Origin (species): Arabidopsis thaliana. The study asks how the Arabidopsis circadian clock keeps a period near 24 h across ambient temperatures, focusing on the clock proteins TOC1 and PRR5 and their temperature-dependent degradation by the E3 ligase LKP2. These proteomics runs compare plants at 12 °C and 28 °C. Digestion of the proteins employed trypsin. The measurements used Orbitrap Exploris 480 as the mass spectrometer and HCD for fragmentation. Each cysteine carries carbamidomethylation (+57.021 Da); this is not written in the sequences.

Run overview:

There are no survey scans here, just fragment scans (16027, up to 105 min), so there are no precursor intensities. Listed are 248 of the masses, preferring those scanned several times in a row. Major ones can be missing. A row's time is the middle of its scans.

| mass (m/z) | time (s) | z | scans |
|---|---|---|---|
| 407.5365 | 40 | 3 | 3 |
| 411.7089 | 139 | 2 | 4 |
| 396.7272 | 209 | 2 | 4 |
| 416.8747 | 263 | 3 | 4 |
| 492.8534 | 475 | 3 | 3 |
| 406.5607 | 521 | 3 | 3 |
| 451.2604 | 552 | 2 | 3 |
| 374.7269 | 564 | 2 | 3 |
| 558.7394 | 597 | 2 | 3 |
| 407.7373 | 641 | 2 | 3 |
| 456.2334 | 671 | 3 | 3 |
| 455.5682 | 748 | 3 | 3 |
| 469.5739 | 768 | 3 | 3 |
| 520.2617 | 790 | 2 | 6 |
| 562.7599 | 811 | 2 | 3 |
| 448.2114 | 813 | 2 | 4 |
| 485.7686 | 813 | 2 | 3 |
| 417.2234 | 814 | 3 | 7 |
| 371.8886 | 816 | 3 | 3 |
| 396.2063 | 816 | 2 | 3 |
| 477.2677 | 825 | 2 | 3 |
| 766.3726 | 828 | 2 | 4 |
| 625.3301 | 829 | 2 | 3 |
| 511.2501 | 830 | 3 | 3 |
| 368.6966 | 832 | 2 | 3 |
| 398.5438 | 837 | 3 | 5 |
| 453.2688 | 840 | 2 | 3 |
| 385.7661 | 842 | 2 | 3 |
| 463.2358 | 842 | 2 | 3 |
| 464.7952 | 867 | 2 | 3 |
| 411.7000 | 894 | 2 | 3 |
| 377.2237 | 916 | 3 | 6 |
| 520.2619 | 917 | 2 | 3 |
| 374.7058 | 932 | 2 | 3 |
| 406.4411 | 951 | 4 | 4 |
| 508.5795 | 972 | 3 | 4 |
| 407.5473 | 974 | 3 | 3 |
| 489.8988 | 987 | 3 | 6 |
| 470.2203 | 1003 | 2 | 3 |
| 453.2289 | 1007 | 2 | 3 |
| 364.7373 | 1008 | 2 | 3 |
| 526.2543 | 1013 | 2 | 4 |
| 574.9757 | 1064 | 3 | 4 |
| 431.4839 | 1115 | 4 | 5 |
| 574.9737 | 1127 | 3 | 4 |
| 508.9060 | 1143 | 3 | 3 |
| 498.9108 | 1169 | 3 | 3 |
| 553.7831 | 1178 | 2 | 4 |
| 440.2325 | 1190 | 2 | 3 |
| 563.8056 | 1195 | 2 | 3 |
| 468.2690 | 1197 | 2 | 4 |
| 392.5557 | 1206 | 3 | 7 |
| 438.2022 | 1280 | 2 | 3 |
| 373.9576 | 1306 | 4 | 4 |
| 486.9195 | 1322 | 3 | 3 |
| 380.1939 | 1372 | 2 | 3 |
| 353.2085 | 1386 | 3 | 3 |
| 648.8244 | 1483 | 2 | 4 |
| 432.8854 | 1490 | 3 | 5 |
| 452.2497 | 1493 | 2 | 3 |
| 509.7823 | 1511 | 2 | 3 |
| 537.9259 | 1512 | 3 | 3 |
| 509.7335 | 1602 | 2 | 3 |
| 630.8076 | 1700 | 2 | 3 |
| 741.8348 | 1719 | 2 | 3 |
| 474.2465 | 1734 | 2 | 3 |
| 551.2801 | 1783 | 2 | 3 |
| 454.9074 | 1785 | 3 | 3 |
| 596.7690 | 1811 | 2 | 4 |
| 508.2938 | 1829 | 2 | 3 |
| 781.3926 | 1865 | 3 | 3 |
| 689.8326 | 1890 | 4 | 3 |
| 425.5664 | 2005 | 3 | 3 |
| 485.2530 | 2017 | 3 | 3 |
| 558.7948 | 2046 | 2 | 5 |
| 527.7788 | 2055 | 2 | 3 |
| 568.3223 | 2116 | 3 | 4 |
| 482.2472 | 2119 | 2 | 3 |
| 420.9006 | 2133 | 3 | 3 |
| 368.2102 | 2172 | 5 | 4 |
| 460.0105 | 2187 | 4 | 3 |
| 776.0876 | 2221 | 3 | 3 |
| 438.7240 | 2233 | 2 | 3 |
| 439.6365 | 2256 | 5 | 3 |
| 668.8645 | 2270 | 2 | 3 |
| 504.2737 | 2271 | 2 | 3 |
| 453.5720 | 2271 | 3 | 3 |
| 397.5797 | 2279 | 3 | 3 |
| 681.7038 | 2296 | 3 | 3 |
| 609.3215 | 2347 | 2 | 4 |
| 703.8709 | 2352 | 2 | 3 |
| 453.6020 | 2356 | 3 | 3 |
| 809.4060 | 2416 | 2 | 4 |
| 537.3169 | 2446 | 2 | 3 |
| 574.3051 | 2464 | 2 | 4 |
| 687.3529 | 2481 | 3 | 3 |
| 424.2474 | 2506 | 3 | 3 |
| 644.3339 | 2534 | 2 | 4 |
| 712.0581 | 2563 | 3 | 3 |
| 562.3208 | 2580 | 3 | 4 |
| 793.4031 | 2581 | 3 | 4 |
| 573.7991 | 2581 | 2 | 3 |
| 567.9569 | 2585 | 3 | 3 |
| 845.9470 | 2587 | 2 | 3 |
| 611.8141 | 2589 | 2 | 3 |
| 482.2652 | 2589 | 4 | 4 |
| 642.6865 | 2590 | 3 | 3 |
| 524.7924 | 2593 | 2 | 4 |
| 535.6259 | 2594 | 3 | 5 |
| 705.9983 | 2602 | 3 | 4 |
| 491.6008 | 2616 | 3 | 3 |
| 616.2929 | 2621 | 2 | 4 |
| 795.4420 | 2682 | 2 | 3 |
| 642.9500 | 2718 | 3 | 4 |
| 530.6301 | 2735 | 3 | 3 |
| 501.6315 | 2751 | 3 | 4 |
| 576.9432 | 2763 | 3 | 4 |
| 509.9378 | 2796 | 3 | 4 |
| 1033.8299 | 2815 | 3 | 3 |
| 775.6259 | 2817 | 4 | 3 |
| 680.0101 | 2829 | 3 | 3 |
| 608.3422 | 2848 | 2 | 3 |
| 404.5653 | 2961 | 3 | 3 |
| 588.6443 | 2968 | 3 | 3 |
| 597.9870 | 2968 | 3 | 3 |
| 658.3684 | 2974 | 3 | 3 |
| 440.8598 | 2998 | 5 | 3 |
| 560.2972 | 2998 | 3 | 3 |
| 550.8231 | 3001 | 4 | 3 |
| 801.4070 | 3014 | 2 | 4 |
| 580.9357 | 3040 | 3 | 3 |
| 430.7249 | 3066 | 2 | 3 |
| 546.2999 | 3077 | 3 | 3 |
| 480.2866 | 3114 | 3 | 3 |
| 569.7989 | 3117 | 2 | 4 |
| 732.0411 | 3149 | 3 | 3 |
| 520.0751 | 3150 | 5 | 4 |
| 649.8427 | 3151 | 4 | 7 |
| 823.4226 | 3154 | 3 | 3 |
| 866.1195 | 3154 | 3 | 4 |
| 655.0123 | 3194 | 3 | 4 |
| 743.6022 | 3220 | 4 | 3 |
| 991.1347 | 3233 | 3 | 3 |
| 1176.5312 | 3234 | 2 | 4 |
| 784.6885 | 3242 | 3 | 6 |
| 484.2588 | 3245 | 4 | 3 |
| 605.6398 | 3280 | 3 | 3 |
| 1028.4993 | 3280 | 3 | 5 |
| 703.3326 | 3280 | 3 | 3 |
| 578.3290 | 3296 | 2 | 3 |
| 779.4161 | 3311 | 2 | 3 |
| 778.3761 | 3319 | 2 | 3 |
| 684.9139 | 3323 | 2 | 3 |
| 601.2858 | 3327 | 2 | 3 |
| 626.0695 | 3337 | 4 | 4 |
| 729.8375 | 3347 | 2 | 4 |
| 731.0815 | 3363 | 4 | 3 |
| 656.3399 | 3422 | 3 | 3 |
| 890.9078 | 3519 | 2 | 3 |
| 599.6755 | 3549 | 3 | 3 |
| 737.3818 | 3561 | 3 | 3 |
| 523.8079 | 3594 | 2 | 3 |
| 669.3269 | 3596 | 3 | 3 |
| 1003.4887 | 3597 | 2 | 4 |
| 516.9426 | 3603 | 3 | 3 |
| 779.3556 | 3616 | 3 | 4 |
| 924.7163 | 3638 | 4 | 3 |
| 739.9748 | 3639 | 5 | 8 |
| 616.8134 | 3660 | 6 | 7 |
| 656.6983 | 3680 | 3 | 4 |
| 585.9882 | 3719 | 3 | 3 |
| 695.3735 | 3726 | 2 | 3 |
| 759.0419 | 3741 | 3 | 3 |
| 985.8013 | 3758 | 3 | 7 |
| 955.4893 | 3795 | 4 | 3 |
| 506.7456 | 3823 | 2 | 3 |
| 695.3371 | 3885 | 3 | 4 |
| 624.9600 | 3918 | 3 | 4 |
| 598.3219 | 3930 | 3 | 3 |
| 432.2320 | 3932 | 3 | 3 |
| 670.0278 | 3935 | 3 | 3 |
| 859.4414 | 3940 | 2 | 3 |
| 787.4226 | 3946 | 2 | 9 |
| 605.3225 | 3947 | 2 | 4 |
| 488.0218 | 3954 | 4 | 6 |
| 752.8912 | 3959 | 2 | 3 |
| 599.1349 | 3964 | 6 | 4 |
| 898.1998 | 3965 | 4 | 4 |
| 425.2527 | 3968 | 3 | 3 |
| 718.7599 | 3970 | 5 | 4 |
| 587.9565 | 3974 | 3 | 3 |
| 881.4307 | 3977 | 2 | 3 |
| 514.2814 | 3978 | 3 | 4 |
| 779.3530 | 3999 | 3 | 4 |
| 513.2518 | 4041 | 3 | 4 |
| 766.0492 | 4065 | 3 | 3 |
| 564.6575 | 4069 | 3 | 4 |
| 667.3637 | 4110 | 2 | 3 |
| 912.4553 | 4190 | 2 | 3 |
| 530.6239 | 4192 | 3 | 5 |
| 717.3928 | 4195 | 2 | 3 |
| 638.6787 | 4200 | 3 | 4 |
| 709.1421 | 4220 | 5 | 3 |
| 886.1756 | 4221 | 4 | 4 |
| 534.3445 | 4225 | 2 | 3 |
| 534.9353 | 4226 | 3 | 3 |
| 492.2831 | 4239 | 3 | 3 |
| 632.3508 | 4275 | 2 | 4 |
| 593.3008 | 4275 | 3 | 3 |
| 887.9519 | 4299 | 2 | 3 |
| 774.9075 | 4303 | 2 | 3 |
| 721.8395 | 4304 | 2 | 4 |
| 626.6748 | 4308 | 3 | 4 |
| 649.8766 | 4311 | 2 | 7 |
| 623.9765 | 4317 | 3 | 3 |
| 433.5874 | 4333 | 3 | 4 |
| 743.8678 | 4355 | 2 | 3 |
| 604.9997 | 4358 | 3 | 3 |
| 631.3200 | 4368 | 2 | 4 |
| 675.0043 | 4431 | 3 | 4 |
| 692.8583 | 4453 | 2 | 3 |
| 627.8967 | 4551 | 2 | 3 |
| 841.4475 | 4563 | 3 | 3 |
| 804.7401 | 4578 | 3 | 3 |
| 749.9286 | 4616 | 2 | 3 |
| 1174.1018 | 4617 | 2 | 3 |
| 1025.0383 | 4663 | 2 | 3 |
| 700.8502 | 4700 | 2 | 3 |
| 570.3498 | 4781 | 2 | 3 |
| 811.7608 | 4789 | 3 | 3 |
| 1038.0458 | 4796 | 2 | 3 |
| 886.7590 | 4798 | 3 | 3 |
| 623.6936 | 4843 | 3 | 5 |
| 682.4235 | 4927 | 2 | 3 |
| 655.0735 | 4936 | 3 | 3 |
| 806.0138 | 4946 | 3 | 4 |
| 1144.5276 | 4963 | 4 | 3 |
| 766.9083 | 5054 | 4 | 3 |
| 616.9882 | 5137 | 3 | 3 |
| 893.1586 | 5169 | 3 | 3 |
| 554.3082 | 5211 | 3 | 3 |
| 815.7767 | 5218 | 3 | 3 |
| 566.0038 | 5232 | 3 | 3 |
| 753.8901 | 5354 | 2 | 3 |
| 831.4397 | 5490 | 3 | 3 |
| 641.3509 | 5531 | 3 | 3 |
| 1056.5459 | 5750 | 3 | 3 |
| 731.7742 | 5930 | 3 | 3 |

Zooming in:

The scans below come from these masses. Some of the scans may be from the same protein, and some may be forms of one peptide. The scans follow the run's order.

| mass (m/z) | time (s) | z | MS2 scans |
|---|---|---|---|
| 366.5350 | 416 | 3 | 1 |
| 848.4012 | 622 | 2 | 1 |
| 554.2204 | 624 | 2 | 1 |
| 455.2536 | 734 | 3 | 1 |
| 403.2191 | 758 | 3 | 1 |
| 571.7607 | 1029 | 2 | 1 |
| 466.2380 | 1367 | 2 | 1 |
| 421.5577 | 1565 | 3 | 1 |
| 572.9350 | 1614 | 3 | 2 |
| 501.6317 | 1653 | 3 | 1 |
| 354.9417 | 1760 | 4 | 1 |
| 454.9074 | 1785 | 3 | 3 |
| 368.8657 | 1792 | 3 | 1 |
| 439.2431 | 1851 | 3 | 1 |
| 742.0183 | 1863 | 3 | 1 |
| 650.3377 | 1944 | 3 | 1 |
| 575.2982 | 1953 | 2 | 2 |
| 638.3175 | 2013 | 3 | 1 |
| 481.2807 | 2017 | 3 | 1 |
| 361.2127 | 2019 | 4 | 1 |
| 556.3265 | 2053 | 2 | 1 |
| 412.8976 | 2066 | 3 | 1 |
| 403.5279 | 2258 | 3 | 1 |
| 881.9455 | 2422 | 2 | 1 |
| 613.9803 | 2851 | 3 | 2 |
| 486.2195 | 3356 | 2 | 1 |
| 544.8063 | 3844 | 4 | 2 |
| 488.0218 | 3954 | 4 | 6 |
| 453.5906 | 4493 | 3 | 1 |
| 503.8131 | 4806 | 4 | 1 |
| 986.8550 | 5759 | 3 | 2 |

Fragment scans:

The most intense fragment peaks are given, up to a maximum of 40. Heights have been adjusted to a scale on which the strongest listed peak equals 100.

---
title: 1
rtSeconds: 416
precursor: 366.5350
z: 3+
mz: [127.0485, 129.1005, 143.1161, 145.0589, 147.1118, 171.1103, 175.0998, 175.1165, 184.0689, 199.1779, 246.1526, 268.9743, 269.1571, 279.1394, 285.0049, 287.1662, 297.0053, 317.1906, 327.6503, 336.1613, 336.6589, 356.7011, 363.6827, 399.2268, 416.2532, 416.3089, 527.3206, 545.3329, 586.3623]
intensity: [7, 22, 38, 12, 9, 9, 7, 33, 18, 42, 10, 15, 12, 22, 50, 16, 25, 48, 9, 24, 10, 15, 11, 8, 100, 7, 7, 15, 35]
ID: not identified

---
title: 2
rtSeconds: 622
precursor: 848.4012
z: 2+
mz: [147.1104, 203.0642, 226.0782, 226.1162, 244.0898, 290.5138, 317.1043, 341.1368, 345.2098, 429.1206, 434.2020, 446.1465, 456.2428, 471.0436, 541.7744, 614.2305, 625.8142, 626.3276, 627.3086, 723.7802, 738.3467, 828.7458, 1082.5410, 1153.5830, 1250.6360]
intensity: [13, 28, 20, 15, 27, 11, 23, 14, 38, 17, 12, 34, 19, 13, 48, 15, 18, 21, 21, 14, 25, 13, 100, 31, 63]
ID: SDNEPAPQQQQQPTK (confidence 0.99)
Source protein: Protein EARLY FLOWERING 3 (ELF3, O82804)
Interpreted peaks:
* 147.1104 = y1
* 203.0642 = b2
* 226.0782 = int(NE-18)
* 226.1162 = int(PQ)
* 244.0898 = int(NE)
* 317.1043 = b3
* 345.2098 = y3
* 429.1206 = b4-17
* 446.1465 = b4
* 456.2428 = y4-17
* 541.7744 = y9^2
* 614.2305 = b6
* 625.8142 = y11^2
* 738.3467 = y13-18^2
* 1082.5410 = y9
* 1153.5830 = y10
* 1250.6360 = y11

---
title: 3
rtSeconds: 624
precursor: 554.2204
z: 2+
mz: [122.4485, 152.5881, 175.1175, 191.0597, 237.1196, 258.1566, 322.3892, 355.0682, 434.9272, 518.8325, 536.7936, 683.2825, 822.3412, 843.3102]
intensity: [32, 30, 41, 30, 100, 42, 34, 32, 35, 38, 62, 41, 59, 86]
ID: TYCGYCQR (confidence 0.90)
Source protein: Glutaredoxin-C1 (GRXC1, Q8L8T2)
Interpreted peaks:
* 175.1175 = y1
* 237.1196 = a2
* 683.2825 = y5
* 843.3102 = y6

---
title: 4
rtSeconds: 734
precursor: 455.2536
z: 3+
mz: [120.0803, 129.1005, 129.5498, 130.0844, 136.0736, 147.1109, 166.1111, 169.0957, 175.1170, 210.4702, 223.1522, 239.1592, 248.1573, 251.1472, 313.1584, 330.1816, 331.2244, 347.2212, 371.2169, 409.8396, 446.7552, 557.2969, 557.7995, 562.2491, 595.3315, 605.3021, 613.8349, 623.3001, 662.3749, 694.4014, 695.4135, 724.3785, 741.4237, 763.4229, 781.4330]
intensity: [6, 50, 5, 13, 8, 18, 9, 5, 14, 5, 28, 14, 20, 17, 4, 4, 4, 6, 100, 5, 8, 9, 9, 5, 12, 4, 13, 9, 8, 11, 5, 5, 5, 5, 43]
ID: HIEKDPALERR (confidence 0.99)
Source protein: Chaperone protein ClpC1, chloroplastic (CLPC1, Q9FI56) (or a close relative)
Interpreted peaks:
* 166.1111 = y2^2
* 169.0957 = int(PA)
* 175.1170 = y1
* 223.1522 = a2
* 251.1472 = b2
* 371.2169 = y6^2
* 557.2969 = y9^2
* 557.7995 = y9^2 13C
* 605.3021 = b5-18
* 613.8349 = y10^2
* 623.3001 = b5
* 741.4237 = y6
Another precursor seems to contribute: KSVTFVTK (2+), giving y1 147.1109, y2 248.1573, b6 662.3749, y6 694.4014, b7 763.4229, y7 781.4330

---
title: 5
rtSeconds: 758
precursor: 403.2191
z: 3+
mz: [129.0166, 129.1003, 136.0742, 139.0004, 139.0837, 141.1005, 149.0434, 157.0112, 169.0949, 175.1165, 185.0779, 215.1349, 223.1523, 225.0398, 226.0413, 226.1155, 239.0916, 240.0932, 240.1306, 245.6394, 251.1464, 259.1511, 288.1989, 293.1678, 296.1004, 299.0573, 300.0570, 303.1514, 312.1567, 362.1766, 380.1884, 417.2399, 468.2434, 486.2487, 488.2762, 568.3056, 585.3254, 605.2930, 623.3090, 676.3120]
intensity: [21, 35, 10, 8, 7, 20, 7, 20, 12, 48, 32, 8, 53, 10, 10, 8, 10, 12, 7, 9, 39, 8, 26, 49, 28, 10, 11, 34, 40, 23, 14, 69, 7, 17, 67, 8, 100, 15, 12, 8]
Relative to scan 4, the neutral mass is about 156.10 Da lighter. Recurring here: that scan's b2, b5 and y1. Moved by the same mass, divided by the ion's charge: that scan's y6 to 585.3254 (y5 here), y6^2 to 293.1678 (y5^2 here).
ID: HIEKDPALER (confidence 0.99)
Source protein: Chaperone protein ClpC1, chloroplastic (CLPC1, Q9FI56) (or a close relative)
Interpreted peaks:
* 141.1005 = int(PA-28)
* 169.0949 = int(PA)
* 175.1165 = y1
* 223.1523 = a2
* 245.6394 = b4-18^2
* 251.1464 = b2
* 293.1678 = y5^2
* 303.1514 = b5-18^2
* 312.1567 = b5^2
* 362.1766 = b3-18
* 380.1884 = b3
* 417.2399 = y3
* 486.2487 = int(IEKD)
* 488.2762 = y4
* 568.3056 = y5-17
* 585.3254 = y5
* 605.2930 = b5-18
* 623.3090 = b5

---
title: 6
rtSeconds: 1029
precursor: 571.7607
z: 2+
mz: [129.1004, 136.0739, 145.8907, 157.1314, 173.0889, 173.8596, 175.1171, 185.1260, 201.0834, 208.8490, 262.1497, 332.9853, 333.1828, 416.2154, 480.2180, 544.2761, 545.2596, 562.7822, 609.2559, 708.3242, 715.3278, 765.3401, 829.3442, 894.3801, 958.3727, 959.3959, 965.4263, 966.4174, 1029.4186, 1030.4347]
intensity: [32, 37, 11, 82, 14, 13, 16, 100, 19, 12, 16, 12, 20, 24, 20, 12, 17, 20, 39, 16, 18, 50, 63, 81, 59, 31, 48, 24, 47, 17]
ID: IAEGYEM[+15.9949]ASR (confidence 0.99)
Source protein: T-complex protein 1 subunit epsilon (CCT5, O04450)
Interpreted peaks:
* 136.0739 = imm Y
* 157.1314 = a2
* 173.0889 = int(AE-28)
* 175.1171 = y1
* 185.1260 = b2
* 201.0834 = int(AE)
* 262.1497 = y2
* 333.1828 = y3
* 480.2180 = y4
* 545.2596 = y5-64
* 609.2559 = y5
* 708.3242 = y6-64
* 765.3401 = y7-64
* 829.3442 = y7
* 894.3801 = y8-64
* 958.3727 = y8
* 965.4263 = y9-64
* 1029.4186 = y9

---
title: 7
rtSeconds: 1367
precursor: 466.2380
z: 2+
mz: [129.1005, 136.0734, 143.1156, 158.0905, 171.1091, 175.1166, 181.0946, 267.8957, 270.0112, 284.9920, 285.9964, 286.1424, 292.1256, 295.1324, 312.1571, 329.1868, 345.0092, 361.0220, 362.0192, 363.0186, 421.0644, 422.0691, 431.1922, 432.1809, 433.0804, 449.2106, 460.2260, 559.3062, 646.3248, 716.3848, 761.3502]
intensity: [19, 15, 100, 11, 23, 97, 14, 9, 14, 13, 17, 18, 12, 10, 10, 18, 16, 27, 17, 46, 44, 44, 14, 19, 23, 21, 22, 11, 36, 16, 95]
ID: AVDSVMGPR (confidence 0.99)
Source protein: CHCH domain protein (AT12CYS-1, F4KDN4)
Interpreted peaks:
* 143.1156 = a2
* 158.0905 = y1-17
* 171.1091 = b2
* 175.1166 = y1
* 312.1571 = y3-17
* 329.1868 = y3
* 460.2260 = y4
* 646.3248 = y6
* 761.3502 = y7

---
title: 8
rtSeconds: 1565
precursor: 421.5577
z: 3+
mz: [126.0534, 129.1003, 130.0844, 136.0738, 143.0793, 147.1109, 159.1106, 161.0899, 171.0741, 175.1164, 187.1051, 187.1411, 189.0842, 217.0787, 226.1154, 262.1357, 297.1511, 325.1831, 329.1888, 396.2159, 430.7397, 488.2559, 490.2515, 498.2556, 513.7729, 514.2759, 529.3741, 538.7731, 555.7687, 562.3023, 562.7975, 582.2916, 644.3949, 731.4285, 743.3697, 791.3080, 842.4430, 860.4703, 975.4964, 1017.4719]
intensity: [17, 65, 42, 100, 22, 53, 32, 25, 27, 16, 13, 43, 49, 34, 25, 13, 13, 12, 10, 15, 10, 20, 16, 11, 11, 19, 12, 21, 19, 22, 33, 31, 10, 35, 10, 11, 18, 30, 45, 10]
ID: VSTDESDRLLK (confidence 0.99)
Source protein: Chaperone protein ClpC1, chloroplastic (CLPC1, Q9FI56)
Interpreted peaks:
* 129.1003 = y1-18
* 130.0844 = y1-17
* 147.1109 = y1
* 159.1106 = a2
* 187.1051 = b2
* 187.1411 = y3^2
* 430.7397 = y7^2
* 488.2559 = y8^2
* 529.3741 = y4
* 538.7731 = y9^2
* 582.2916 = y10^2
* 644.3949 = y5
* 731.4285 = y6
* 860.4703 = y7
* 975.4964 = y8

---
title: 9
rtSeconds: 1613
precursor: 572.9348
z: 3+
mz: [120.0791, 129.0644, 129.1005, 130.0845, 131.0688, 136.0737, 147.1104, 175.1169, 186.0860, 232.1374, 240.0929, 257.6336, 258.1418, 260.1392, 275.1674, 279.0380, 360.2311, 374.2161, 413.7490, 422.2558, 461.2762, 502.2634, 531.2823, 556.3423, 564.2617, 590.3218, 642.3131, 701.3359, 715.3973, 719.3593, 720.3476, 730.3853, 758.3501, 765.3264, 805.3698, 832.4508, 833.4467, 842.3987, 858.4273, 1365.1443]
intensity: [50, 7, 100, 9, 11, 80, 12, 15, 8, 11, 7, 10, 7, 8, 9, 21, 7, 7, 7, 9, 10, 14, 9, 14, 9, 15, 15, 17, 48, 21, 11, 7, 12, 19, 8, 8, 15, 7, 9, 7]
ID: KQEQQYFDEM[+15.9949]VQK (confidence 0.90)
Source protein: T-complex protein 1 subunit epsilon (CCT5, O04450)
Interpreted peaks:
* 120.0791 = b2-18^2
* 129.1005 = y1-18
* 130.0845 = y1-17
* 136.0737 = imm Y
* 147.1104 = y1
* 257.6336 = b4^2
* 258.1418 = y2-17
* 275.1674 = y2
* 642.3131 = b5
* 701.3359 = y6-64
* 765.3264 = y6
* 805.3698 = b6

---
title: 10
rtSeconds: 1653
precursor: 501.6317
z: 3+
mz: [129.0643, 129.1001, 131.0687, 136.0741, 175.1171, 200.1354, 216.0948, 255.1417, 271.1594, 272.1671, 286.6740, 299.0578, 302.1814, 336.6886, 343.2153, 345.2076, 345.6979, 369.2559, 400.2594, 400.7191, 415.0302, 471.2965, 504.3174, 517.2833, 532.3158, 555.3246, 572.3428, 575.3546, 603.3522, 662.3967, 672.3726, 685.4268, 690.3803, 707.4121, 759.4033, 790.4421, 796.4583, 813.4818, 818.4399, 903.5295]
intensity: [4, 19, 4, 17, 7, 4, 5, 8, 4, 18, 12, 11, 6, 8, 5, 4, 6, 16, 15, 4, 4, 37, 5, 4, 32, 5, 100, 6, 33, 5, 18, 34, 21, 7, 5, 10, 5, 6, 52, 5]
ID: RVIYASQITAKPR (confidence 0.99)
Source protein: Elongation factor 2 (LOS1, Q9ASR1)
Interpreted peaks:
* 136.0741 = imm Y
* 175.1171 = y1
* 200.1354 = int(AK)
* 216.0948 = int(SQ)
* 255.1417 = y2-17
* 272.1671 = y2
* 286.6740 = y5^2
* 302.1814 = b5^2
* 336.6886 = b6-18^2
* 343.2153 = y6^2
* 345.6979 = b6^2
* 369.2559 = b3
* 400.2594 = y3
* 400.7191 = b7-18^2
* 471.2965 = y4
* 532.3158 = b4
* 555.3246 = y5-17
* 572.3428 = y5
* 575.3546 = a5
* 603.3522 = b5
* 672.3726 = b6-18
* 685.4268 = y6
* 690.3803 = b6
* 790.4421 = a7
* 796.4583 = y7-17
* 813.4818 = y7
* 818.4399 = b7

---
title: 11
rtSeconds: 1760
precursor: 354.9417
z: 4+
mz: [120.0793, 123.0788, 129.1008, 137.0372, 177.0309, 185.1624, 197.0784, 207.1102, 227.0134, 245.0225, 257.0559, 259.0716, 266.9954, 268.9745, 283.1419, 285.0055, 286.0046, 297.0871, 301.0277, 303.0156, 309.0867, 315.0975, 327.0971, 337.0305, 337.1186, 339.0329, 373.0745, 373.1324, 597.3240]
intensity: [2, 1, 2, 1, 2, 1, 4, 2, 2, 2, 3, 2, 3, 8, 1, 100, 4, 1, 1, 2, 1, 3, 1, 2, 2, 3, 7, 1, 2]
ID: VLSFEEVSKHNK (confidence 0.60)
Source protein: Cytochrome b5 isoform E (CYTB5-E, Q42342), if the peptide is right
Interpreted peaks:
* 120.0793 = imm F
* 129.1008 = y1-18
* 185.1624 = a2

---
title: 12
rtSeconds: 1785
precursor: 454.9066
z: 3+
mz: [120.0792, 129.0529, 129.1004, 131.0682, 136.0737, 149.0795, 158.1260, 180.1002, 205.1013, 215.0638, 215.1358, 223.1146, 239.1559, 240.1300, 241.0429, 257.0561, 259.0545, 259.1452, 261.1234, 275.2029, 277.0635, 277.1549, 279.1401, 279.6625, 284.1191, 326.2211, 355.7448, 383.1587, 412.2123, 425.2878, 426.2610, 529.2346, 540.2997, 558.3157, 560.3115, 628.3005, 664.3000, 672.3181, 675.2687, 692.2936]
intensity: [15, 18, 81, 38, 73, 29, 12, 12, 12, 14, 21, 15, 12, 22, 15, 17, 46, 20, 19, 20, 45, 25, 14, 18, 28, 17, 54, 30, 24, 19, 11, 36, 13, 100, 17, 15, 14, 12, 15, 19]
ID: IM[+15.9949]GPNYIPGEKK (confidence 0.90)
Source protein: Elongation factor 2 (LOS1, Q9ASR1)
Interpreted peaks:
* 129.1004 = y1-18
* 136.0737 = imm Y
* 261.1234 = b2
* 275.2029 = y2
* 279.6625 = y5^2
* 284.1191 = int(PGE)
* 412.2123 = int(PGEK)
* 529.2346 = b5
* 540.2997 = y5-18
* 558.3157 = y5
* 628.3005 = b6-64
* 664.3000 = a6
* 675.2687 = b6-17
* 692.2936 = b6

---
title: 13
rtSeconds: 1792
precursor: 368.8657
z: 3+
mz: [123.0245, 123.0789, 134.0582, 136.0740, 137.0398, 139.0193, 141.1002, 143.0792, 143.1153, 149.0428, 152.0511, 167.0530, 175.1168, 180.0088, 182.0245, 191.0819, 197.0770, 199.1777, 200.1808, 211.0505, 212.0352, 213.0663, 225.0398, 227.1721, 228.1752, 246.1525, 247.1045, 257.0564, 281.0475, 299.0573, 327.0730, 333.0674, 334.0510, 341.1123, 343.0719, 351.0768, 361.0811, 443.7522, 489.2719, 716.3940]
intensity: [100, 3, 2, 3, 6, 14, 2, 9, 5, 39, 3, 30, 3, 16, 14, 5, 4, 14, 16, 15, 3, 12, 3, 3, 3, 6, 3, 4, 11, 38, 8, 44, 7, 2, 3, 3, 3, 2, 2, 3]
ID: SMGINLKDAR (confidence 0.90)
Source protein: Chaperone protein ClpC1, chloroplastic (CLPC1, Q9FI56)
Interpreted peaks:
* 175.1168 = y1
* 191.0819 = a2
* 246.1525 = y2
* 443.7522 = y8^2
* 489.2719 = y4
* 716.3940 = y6

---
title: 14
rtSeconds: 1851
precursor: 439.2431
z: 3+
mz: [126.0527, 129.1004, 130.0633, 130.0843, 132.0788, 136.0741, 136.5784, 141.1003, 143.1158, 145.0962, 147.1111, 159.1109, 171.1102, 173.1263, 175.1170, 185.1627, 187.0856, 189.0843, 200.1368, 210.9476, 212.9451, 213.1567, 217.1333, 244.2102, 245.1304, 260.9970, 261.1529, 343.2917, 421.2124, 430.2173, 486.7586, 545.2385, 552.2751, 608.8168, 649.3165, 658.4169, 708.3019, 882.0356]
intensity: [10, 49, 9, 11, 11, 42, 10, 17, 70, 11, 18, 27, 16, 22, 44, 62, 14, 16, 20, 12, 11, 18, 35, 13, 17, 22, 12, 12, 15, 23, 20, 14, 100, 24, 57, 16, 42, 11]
ID: VIMLAQEEARR (confidence 0.99)
Source protein: Chaperone protein ClpC1, chloroplastic (CLPC1, Q9FI56)
Interpreted peaks:
* 175.1170 = y1
* 185.1627 = a2
* 213.1567 = b2
* 421.2124 = y7-18^2
* 430.2173 = y7^2
* 486.7586 = y8^2
* 552.2751 = y9^2
* 608.8168 = y10^2

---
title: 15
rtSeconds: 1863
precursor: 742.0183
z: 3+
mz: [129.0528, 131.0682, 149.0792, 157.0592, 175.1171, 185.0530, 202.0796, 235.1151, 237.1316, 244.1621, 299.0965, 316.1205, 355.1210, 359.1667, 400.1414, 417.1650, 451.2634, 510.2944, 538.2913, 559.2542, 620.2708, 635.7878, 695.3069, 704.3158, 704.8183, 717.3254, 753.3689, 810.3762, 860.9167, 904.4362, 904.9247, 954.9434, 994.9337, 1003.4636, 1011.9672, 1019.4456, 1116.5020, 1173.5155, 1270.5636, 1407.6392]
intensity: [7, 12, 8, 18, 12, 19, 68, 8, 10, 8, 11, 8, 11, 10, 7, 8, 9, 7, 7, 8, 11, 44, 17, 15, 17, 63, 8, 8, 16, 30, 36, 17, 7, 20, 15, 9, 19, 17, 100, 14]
ID: SNNTSTLVHPGPSSQPCGVER (confidence 0.99)
Source protein: Protein EARLY FLOWERING 3 (ELF3, O82804)
Interpreted peaks:
* 175.1171 = y1
* 185.0530 = b2-17
* 202.0796 = b2
* 235.1151 = int(HP)
* 237.1316 = int(VH)
* 299.0965 = b3-17
* 316.1205 = b3
* 359.1667 = y6^2
* 400.1414 = b4-17
* 417.1650 = b4
* 451.2634 = int(TLVH)
* 620.2708 = y5
* 635.7878 = y12^2
* 695.3069 = y13-18^2
* 704.3158 = y13^2
* 704.8183 = y13^2 13C
* 717.3254 = y6
* 860.9167 = y16^2
* 904.4362 = y17^2
* 954.9434 = y18^2
* 1003.4636 = y19-17^2
* 1011.9672 = y19^2
* 1019.4456 = y9
* 1116.5020 = y10
* 1173.5155 = y11
* 1270.5636 = y12
* 1407.6392 = y13

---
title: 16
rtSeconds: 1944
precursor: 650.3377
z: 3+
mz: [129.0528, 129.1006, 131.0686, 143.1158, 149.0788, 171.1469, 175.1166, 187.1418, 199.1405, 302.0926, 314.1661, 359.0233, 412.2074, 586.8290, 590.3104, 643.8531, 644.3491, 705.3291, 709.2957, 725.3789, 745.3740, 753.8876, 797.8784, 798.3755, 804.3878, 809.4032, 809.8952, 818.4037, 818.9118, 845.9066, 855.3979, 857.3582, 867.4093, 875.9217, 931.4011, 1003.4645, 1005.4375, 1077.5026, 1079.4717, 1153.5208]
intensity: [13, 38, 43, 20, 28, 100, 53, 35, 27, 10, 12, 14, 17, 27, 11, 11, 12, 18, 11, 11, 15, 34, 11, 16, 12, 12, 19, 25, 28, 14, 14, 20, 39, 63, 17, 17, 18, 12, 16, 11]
ID: VVDEGYNPSYGARPLRR (confidence 0.99)
Source protein: Chaperone protein ClpC1, chloroplastic (CLPC1, Q9FI56)
Interpreted peaks:
* 171.1469 = a2
* 175.1166 = y1
* 199.1405 = b2
* 302.0926 = int(DEG)
* 314.1661 = b3
* 586.8290 = y10^2
* 643.8531 = y11^2
* 644.3491 = y11^2 13C
* 725.3789 = y12^2
* 745.3740 = y13-17^2
* 753.8876 = y13^2
* 809.4032 = y14-18^2
* 809.8952 = b15^2
* 818.4037 = y14^2
* 818.9118 = y14^2 13C
* 857.3582 = b8-17
* 867.4093 = y15-17^2
* 875.9217 = y15^2

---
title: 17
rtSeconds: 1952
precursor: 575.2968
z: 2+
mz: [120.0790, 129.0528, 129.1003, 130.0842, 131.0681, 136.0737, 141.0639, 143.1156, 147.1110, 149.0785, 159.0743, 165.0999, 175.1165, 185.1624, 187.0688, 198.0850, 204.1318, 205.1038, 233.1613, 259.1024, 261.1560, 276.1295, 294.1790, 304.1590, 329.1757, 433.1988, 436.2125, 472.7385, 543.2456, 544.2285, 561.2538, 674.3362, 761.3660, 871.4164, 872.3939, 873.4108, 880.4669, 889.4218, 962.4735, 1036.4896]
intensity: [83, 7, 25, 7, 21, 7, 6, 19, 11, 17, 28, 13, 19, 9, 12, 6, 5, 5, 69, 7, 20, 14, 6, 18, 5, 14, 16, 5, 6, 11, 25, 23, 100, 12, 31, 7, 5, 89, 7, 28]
ID: IFQSIQEER (confidence 0.99)
Source protein: Protein EARLY FLOWERING 3 (ELF3, O82804)
Interpreted peaks:
* 120.0790 = imm F
* 175.1165 = y1
* 233.1613 = a2
* 261.1560 = b2
* 276.1295 = int(FQ)
* 304.1590 = y2
* 329.1757 = int(QSI)
* 433.1988 = y3
* 436.2125 = y7-18^2
* 543.2456 = y4-18
* 544.2285 = y4-17
* 561.2538 = y4
* 674.3362 = y5
* 761.3660 = y6
* 871.4164 = y7-18
* 872.3939 = y7-17
* 889.4218 = y7
* 1036.4896 = y8

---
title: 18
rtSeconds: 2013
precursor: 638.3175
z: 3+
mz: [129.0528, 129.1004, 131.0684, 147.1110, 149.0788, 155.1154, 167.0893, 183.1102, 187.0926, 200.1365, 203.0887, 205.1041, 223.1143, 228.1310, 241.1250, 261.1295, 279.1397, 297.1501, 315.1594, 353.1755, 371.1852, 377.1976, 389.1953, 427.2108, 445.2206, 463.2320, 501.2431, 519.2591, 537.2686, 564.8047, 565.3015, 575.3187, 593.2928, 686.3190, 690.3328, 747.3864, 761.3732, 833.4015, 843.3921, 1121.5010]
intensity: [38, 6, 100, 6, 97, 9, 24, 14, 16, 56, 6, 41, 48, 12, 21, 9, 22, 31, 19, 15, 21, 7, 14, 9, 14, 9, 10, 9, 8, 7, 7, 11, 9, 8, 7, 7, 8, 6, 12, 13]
ID: NLSVQHLDSSAANQATEK (confidence 0.90)
Source protein: Protein EARLY FLOWERING 3 (ELF3, O82804)
Interpreted peaks:
* 129.1004 = y1-18
* 147.1110 = y1
* 200.1365 = a2
* 228.1310 = b2
* 297.1501 = b3-18
* 315.1594 = b3
* 377.1976 = y3
* 445.2206 = b8-18^2
* 686.3190 = y13^2
* 690.3328 = y6
* 761.3732 = y7
* 843.3921 = y16^2
* 1121.5010 = y11

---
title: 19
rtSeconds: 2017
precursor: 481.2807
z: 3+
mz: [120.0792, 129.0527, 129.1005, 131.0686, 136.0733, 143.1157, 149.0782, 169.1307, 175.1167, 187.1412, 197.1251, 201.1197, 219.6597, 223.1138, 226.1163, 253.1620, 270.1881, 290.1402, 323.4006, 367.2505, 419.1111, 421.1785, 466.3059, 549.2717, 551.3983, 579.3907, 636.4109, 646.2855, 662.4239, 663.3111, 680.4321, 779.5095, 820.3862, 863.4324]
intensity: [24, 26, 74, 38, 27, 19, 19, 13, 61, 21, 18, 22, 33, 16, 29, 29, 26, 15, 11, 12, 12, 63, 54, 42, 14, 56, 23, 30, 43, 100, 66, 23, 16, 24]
ID: IRPVLTVNKMDR (confidence 0.99)
Source protein: Elongation factor 2 (LOS1, Q9ASR1)
Interpreted peaks:
* 169.1307 = int(PV-28)
* 175.1167 = y1
* 197.1251 = int(PV)
* 201.1197 = int(TV)
* 253.1620 = b2-17
* 270.1881 = b2
* 290.1402 = y2
* 421.1785 = y3
* 466.3059 = b4
* 549.2717 = y4
* 579.3907 = b5
* 646.2855 = y5-17
* 662.4239 = b6-18
* 663.3111 = y5
* 680.4321 = b6
* 779.5095 = b7
* 863.4324 = y7

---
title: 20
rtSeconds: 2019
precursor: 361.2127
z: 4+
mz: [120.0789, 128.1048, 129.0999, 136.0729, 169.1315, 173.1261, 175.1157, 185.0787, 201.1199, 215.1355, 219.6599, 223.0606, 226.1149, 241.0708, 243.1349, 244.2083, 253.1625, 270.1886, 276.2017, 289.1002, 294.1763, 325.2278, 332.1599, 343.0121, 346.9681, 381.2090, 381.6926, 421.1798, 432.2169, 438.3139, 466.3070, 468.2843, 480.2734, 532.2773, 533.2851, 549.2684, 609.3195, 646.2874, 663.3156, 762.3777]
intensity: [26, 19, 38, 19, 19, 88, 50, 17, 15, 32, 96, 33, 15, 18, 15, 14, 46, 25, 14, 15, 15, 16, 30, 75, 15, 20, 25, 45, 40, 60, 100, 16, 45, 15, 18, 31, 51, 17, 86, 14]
The same neutral mass as scan 19, in a different charge state and at about the same time. Shared peaks include that scan's b2, b4, y1, y3, y4 and y5.
ID: IRPVLTVNKMDR (confidence 0.99)
Source protein: Elongation factor 2 (LOS1, Q9ASR1)
Interpreted peaks:
* 175.1157 = y1
* 253.1625 = b2-17
* 270.1886 = b2
* 332.1599 = y5^2
* 381.6926 = y6^2
* 421.1798 = y3
* 432.2169 = y7^2
* 438.3139 = a4
* 466.3070 = b4
* 549.2684 = y4
* 646.2874 = y5-17
* 663.3156 = y5
* 762.3777 = y6

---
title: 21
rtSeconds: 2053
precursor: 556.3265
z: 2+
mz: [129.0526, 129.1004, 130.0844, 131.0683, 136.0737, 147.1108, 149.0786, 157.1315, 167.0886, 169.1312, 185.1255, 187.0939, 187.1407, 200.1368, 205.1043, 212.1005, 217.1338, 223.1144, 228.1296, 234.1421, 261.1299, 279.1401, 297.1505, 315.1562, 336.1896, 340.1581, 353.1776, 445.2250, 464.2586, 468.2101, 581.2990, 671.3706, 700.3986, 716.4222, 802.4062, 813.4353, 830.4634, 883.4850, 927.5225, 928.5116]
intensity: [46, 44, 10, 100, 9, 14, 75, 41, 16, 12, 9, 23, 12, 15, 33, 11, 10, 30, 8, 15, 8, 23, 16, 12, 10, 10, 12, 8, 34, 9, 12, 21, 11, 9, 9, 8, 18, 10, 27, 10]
ID: AIPNQQILSK (confidence 0.99)
Source protein: Multiprotein-bridging factor 1a (MBF1A, Q9SJI8) (or a close relative)
Interpreted peaks:
* 129.1004 = y1-18
* 130.0844 = y1-17
* 147.1108 = y1
* 157.1315 = a2
* 185.1255 = b2
* 234.1421 = y2
* 340.1581 = int(PNQ)
* 464.2586 = y8^2
* 581.2990 = int(PNQQI)
* 716.4222 = y6
* 813.4353 = y7-17
* 830.4634 = y7
* 927.5225 = y8

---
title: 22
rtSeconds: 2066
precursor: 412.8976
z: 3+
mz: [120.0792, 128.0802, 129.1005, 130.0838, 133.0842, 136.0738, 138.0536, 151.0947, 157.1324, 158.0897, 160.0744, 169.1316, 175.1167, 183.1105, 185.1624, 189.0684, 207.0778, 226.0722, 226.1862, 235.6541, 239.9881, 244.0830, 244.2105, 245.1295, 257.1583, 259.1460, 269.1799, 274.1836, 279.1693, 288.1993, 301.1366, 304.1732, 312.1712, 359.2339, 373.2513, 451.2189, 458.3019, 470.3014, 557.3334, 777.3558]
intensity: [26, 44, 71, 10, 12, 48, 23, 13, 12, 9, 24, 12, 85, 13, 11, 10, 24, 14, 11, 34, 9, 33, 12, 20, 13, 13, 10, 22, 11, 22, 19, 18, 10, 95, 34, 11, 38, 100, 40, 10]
ID: AM[+15.9949]KFSVSPVVR (confidence 0.99)
Source protein: Elongation factor 2 (LOS1, Q9ASR1)
Interpreted peaks:
* 120.0792 = imm F
* 158.0897 = y1-17
* 175.1167 = y1
* 235.6541 = y4^2
* 257.1583 = y2-17
* 274.1836 = y2
* 279.1693 = y5^2
* 373.2513 = y3
* 470.3014 = y4
* 557.3334 = y5

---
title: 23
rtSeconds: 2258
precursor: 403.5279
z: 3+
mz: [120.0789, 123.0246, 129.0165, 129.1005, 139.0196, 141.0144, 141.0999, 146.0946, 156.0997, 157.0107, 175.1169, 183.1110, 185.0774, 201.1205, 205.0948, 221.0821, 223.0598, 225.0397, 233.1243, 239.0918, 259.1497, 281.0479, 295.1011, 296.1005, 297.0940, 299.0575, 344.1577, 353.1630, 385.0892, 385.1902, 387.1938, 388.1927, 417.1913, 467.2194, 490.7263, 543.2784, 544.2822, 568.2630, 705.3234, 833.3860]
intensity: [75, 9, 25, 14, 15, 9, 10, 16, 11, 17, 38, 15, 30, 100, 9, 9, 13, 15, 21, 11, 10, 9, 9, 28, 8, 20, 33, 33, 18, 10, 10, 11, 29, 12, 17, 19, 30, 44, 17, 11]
ID: DLFGAHTYER (confidence 0.99)
Source protein: 6-phosphogluconate dehydrogenase, decarboxylating 3, chloroplastic (PGD3, Q9FFR3) (or a close relative)
Interpreted peaks:
* 120.0789 = imm F
* 175.1169 = y1
* 201.1205 = a2
* 205.0948 = int(FG)
* 344.1577 = y5-18^2
* 353.1630 = y5^2
* 417.1913 = y7^2
* 467.2194 = y3
* 490.7263 = y8^2
* 568.2630 = y4
* 705.3234 = y5
* 833.3860 = y7

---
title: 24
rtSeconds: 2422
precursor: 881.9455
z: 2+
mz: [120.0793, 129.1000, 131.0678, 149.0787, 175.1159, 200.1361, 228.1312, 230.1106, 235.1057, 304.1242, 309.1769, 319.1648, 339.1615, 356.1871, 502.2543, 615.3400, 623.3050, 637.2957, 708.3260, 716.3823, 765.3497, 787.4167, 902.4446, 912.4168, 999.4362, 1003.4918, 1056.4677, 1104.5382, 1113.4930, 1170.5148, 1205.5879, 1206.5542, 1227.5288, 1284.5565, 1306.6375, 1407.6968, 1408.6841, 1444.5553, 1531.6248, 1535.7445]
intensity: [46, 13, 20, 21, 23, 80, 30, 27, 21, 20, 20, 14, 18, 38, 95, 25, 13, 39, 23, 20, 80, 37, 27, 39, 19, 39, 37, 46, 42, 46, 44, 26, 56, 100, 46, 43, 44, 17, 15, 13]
ID: NLQTTTTTDATLPTER (confidence 0.99)
Source protein: Pentatricopeptide repeat-containing protein At3g04760, chloroplastic (At3g04760, Q9SR00)
Interpreted peaks:
* 175.1159 = y1
* 200.1361 = a2
* 228.1312 = b2
* 230.1106 = int(QT)
* 339.1615 = b3-17
* 356.1871 = b3
* 502.2543 = y4
* 615.3400 = y5
* 716.3823 = y6
* 787.4167 = y7
* 902.4446 = y8
* 1003.4918 = y9
* 1104.5382 = y10
* 1205.5879 = y11
* 1306.6375 = y12
* 1407.6968 = y13
* 1535.7445 = y14

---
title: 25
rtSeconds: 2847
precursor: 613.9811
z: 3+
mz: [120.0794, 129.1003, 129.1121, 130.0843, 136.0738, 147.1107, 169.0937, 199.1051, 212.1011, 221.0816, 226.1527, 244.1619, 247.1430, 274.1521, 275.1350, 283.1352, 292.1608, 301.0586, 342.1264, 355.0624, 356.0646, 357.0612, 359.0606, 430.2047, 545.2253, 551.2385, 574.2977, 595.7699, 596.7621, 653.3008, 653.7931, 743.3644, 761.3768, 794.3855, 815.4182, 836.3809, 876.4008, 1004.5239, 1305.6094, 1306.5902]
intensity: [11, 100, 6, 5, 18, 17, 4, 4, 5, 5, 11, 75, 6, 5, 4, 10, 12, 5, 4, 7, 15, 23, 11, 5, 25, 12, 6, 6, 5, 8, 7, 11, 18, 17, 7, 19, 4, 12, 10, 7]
ID: KYPGGAFDPLGYSKDPK (confidence 0.90)
Source protein: Chlorophyll a-b binding protein 6, chloroplastic (LHCA1, Q01667)
Interpreted peaks:
* 120.0794 = imm F
* 129.1003 = y1-18
* 130.0843 = y1-17
* 136.0738 = imm Y
* 147.1107 = y1
* 212.1011 = int(PGG)
* 226.1527 = y2-18
* 244.1619 = y2
* 274.1521 = b2-18
* 275.1350 = b2-17
* 283.1352 = int(PGGA)
* 292.1608 = b2
* 430.2047 = int(PGGAF)
* 545.2253 = int(PGGAFD)
* 794.3855 = y7
* 836.3809 = b8
* 1004.5239 = y9

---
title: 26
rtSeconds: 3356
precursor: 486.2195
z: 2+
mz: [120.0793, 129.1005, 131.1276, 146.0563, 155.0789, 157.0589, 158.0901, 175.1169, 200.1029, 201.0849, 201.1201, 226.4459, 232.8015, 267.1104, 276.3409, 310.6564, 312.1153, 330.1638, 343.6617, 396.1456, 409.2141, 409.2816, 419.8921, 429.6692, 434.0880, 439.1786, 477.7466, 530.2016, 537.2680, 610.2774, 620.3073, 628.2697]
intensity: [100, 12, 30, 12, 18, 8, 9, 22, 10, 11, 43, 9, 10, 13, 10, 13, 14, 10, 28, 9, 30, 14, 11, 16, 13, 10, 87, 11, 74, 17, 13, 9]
ID: not identified

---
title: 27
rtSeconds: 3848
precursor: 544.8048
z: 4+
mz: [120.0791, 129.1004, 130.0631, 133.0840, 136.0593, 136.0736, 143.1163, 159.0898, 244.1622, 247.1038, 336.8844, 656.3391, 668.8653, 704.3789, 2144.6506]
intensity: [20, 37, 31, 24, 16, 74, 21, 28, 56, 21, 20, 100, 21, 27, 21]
ID: ARVNSAGIASALIQHEWKPK (confidence 0.60)
Source protein: Mitochondrial outer membrane protein porin 1 (VDAC1, Q9SRH5), if the peptide is right
Interpreted peaks:
* 159.0898 = imm W
* 244.1622 = y2
* 656.3391 = b7
* 668.8653 = y11^2
* 704.3789 = y12^2

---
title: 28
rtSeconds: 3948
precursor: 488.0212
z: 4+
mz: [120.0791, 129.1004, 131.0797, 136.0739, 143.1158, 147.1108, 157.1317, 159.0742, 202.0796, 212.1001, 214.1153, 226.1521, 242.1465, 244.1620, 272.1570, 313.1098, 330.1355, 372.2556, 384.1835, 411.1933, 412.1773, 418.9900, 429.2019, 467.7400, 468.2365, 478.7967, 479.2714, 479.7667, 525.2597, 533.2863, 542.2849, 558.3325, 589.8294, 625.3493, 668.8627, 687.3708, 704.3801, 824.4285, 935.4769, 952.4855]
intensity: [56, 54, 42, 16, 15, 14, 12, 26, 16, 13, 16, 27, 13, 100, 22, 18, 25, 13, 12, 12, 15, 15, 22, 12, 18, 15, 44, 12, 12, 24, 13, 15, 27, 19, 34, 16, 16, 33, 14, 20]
ID: VNSAGIASALIQHEWKPK (confidence 0.99)
Source protein: Mitochondrial outer membrane protein porin 1 (VDAC1, Q9SRH5)
Interpreted peaks:
* 129.1004 = y1-18
* 131.0797 = int(SA-28)
* 147.1108 = y1
* 159.0742 = int(SA)
* 202.0796 = int(NS)
* 214.1153 = b2
* 226.1521 = y2-18
* 242.1465 = int(IQ)
* 244.1620 = y2
* 272.1570 = int(IAS)
* 330.1355 = int(NSAG)
* 372.2556 = y3
* 411.1933 = b5-18
* 412.1773 = b5-17
* 429.2019 = b5
* 467.7400 = y7-18^2
* 468.2365 = y7-17^2
* 525.2597 = b6-17
* 533.2863 = y8^2
* 542.2849 = b6
* 558.3325 = y4
* 589.8294 = y9^2
* 625.3493 = y10^2
* 668.8627 = y11^2
* 687.3708 = y5
* 704.3801 = y12^2
* 824.4285 = y6
* 952.4855 = y7

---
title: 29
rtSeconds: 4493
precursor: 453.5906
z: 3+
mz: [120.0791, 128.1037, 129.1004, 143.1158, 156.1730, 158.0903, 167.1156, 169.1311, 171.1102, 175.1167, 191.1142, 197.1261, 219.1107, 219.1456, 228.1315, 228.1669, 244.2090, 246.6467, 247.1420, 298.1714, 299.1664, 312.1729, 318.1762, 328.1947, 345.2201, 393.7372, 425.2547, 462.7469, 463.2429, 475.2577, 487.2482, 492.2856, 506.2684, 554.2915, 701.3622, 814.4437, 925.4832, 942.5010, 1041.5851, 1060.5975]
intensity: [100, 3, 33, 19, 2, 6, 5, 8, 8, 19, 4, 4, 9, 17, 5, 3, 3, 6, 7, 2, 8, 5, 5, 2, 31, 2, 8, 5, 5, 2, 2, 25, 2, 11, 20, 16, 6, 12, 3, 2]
ID: VFAVQLFELHR (confidence 0.99)
Source protein: Protein EARLY FLOWERING 3 (ELF3, O82804)
Interpreted peaks:
* 120.0791 = imm F
* 143.1158 = int(AV-28)
* 158.0903 = y1-17
* 171.1102 = int(AV)
* 175.1167 = y1
* 191.1142 = int(FA-28)
* 219.1107 = int(FA)
* 219.1456 = a2
* 228.1315 = int(VQ)
* 247.1420 = b2
* 299.1664 = int(AVQ)
* 312.1729 = y2
* 318.1762 = b3
* 425.2547 = y3
* 462.7469 = y7-18^2
* 463.2429 = y7-17^2
* 554.2915 = y4
* 701.3622 = y5
* 814.4437 = y6
* 925.4832 = y7-17
* 942.5010 = y7

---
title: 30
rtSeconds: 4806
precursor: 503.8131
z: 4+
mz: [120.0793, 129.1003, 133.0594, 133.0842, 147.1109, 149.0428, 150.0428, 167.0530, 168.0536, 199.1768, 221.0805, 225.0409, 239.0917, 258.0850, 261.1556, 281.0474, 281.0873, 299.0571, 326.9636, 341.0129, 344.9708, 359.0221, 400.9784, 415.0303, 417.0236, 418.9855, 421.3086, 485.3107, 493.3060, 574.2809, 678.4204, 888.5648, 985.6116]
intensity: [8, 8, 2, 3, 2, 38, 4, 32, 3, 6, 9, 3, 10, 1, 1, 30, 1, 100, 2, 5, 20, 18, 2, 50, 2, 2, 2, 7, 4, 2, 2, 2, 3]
ID: LLPSEFLVKPPLPHVVVK (confidence 0.60)
Source protein: Protein EARLY FLOWERING 3 (ELF3, O82804), if the peptide is right
Interpreted peaks:
* 120.0793 = imm F
* 129.1003 = y1-18
* 147.1109 = y1
* 199.1768 = a2
* 493.3060 = y9^2
* 678.4204 = y6
* 888.5648 = y8
* 985.6116 = y9

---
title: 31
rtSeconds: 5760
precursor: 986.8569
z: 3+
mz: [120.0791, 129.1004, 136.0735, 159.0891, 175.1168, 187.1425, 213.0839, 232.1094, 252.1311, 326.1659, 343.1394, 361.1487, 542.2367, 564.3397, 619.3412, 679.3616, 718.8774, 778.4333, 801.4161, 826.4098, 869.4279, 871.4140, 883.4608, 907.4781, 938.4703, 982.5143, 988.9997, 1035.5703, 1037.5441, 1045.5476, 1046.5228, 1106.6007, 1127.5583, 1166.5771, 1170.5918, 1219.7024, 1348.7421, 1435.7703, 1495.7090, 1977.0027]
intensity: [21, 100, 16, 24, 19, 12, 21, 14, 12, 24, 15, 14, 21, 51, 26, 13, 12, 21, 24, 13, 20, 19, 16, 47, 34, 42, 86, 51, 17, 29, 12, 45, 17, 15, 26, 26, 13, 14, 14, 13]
ID: KFETLSYLPDLTDSELAKEVDYLIR (confidence 0.90)
Source protein: Ribulose bisphosphate carboxylase small subunit 1A, chloroplastic (RBCS-1A, P10795)
Interpreted peaks:
* 120.0791 = imm F
* 136.0735 = imm Y
* 175.1168 = y1
* 213.0839 = int(PD)
* 326.1659 = int(LPD)
* 542.2367 = int(PDLTD)
* 564.3397 = y4
* 619.3412 = b5
* 679.3616 = y5
* 778.4333 = y6
* 826.4098 = y14^2
* 869.4279 = b7
* 907.4781 = y7
* 982.5143 = b8
* 988.9997 = y17^2
* 1035.5703 = y8
* 1045.5476 = y18^2
* 1106.6007 = y9
* 1170.5918 = y20^2
* 1219.7024 = y10
* 1348.7421 = y11
* 1435.7703 = y12
* 1977.0027 = y17

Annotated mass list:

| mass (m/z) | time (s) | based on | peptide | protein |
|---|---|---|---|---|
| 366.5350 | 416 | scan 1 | unknown | - |
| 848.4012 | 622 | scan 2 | SDNEPAPQQQQQPTK | ELF3 |
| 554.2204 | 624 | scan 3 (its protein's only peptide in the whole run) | TYCGYCQR | GRXC1 (rests on one peptide) |
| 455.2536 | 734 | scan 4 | HIEKDPALERR | CLPC1 (or a close relative) |
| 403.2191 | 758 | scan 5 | HIEKDPALER | CLPC1 (or a close relative) |
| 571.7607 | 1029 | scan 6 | IAEGYEM[+15.9949]ASR | CCT5 |
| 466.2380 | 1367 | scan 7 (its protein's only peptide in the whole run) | AVDSVMGPR | AT12CYS-1 (rests on one peptide) |
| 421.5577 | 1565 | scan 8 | VSTDESDRLLK | CLPC1 |
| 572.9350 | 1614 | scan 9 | KQEQQYFDEM[+15.9949]VQK | CCT5 |
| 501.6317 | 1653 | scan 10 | RVIYASQITAKPR | LOS1 |
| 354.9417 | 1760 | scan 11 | VLSFEEVSKHNK (uncertain) | CYTB5-E, if the peptide is right |
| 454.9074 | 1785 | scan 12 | IM[+15.9949]GPNYIPGEKK | LOS1 |
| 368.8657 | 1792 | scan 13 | SMGINLKDAR | CLPC1 |
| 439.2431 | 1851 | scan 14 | VIMLAQEEARR | CLPC1 |
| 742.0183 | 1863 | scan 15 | SNNTSTLVHPGPSSQPCGVER | ELF3 |
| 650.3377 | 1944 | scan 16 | VVDEGYNPSYGARPLRR | CLPC1 |
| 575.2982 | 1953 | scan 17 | IFQSIQEER | ELF3 |
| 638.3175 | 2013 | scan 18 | NLSVQHLDSSAANQATEK | ELF3 |
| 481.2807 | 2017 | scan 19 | IRPVLTVNKMDR | LOS1 |
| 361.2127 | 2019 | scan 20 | IRPVLTVNKMDR | LOS1 |
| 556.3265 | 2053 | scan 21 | AIPNQQILSK | MBF1A (or a close relative) |
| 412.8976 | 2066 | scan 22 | AM[+15.9949]KFSVSPVVR | LOS1 |
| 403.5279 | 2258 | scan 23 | DLFGAHTYER | PGD3 (or a close relative) |
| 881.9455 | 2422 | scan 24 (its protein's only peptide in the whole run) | NLQTTTTTDATLPTER | At3g04760 (rests on one peptide) |
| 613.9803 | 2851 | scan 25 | KYPGGAFDPLGYSKDPK | LHCA1 |
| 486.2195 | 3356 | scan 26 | unknown | - |
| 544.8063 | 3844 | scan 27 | ARVNSAGIASALIQHEWKPK (uncertain) | VDAC1, if the peptide is right |
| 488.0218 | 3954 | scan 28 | VNSAGIASALIQHEWKPK | VDAC1 |
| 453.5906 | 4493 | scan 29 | VFAVQLFELHR | ELF3 |
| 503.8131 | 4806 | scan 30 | LLPSEFLVKPPLPHVVVK (uncertain) | ELF3, if the peptide is right |
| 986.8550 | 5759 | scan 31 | KFETLSYLPDLTDSELAKEVDYLIR | RBCS-1A |

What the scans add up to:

- Scans 2, 15, 17, 18 and 29: 5 peptides of Protein EARLY FLOWERING 3 (ELF3, O82804). These scans cover residues 59-97, 343-353, 574-588 and 679-687 of its 695 residues. Scan 30 may belong here too.
- Scans 4, 5, 8, 13, 14 and 16: 6 peptides of Chaperone protein ClpC1, chloroplastic (CLPC1, Q9FI56). These scans cover residues 105-115, 144-153, 417-427, 591-601 and 854-870 of its 929 residues. 2 of the peptides could also come from a close relative.
- Scans 6 and 9: 2 peptides of T-complex protein 1 subunit epsilon (CCT5, O04450). These scans cover residues 129-138 and 275-287 of its 535 residues.
- Scans 10, 12, 19, 20 and 22: 4 peptides of Elongation factor 2 (LOS1, Q9ASR1). These scans cover residues 151-162, 411-422, 480-490 and 712-724 of its 843 residues.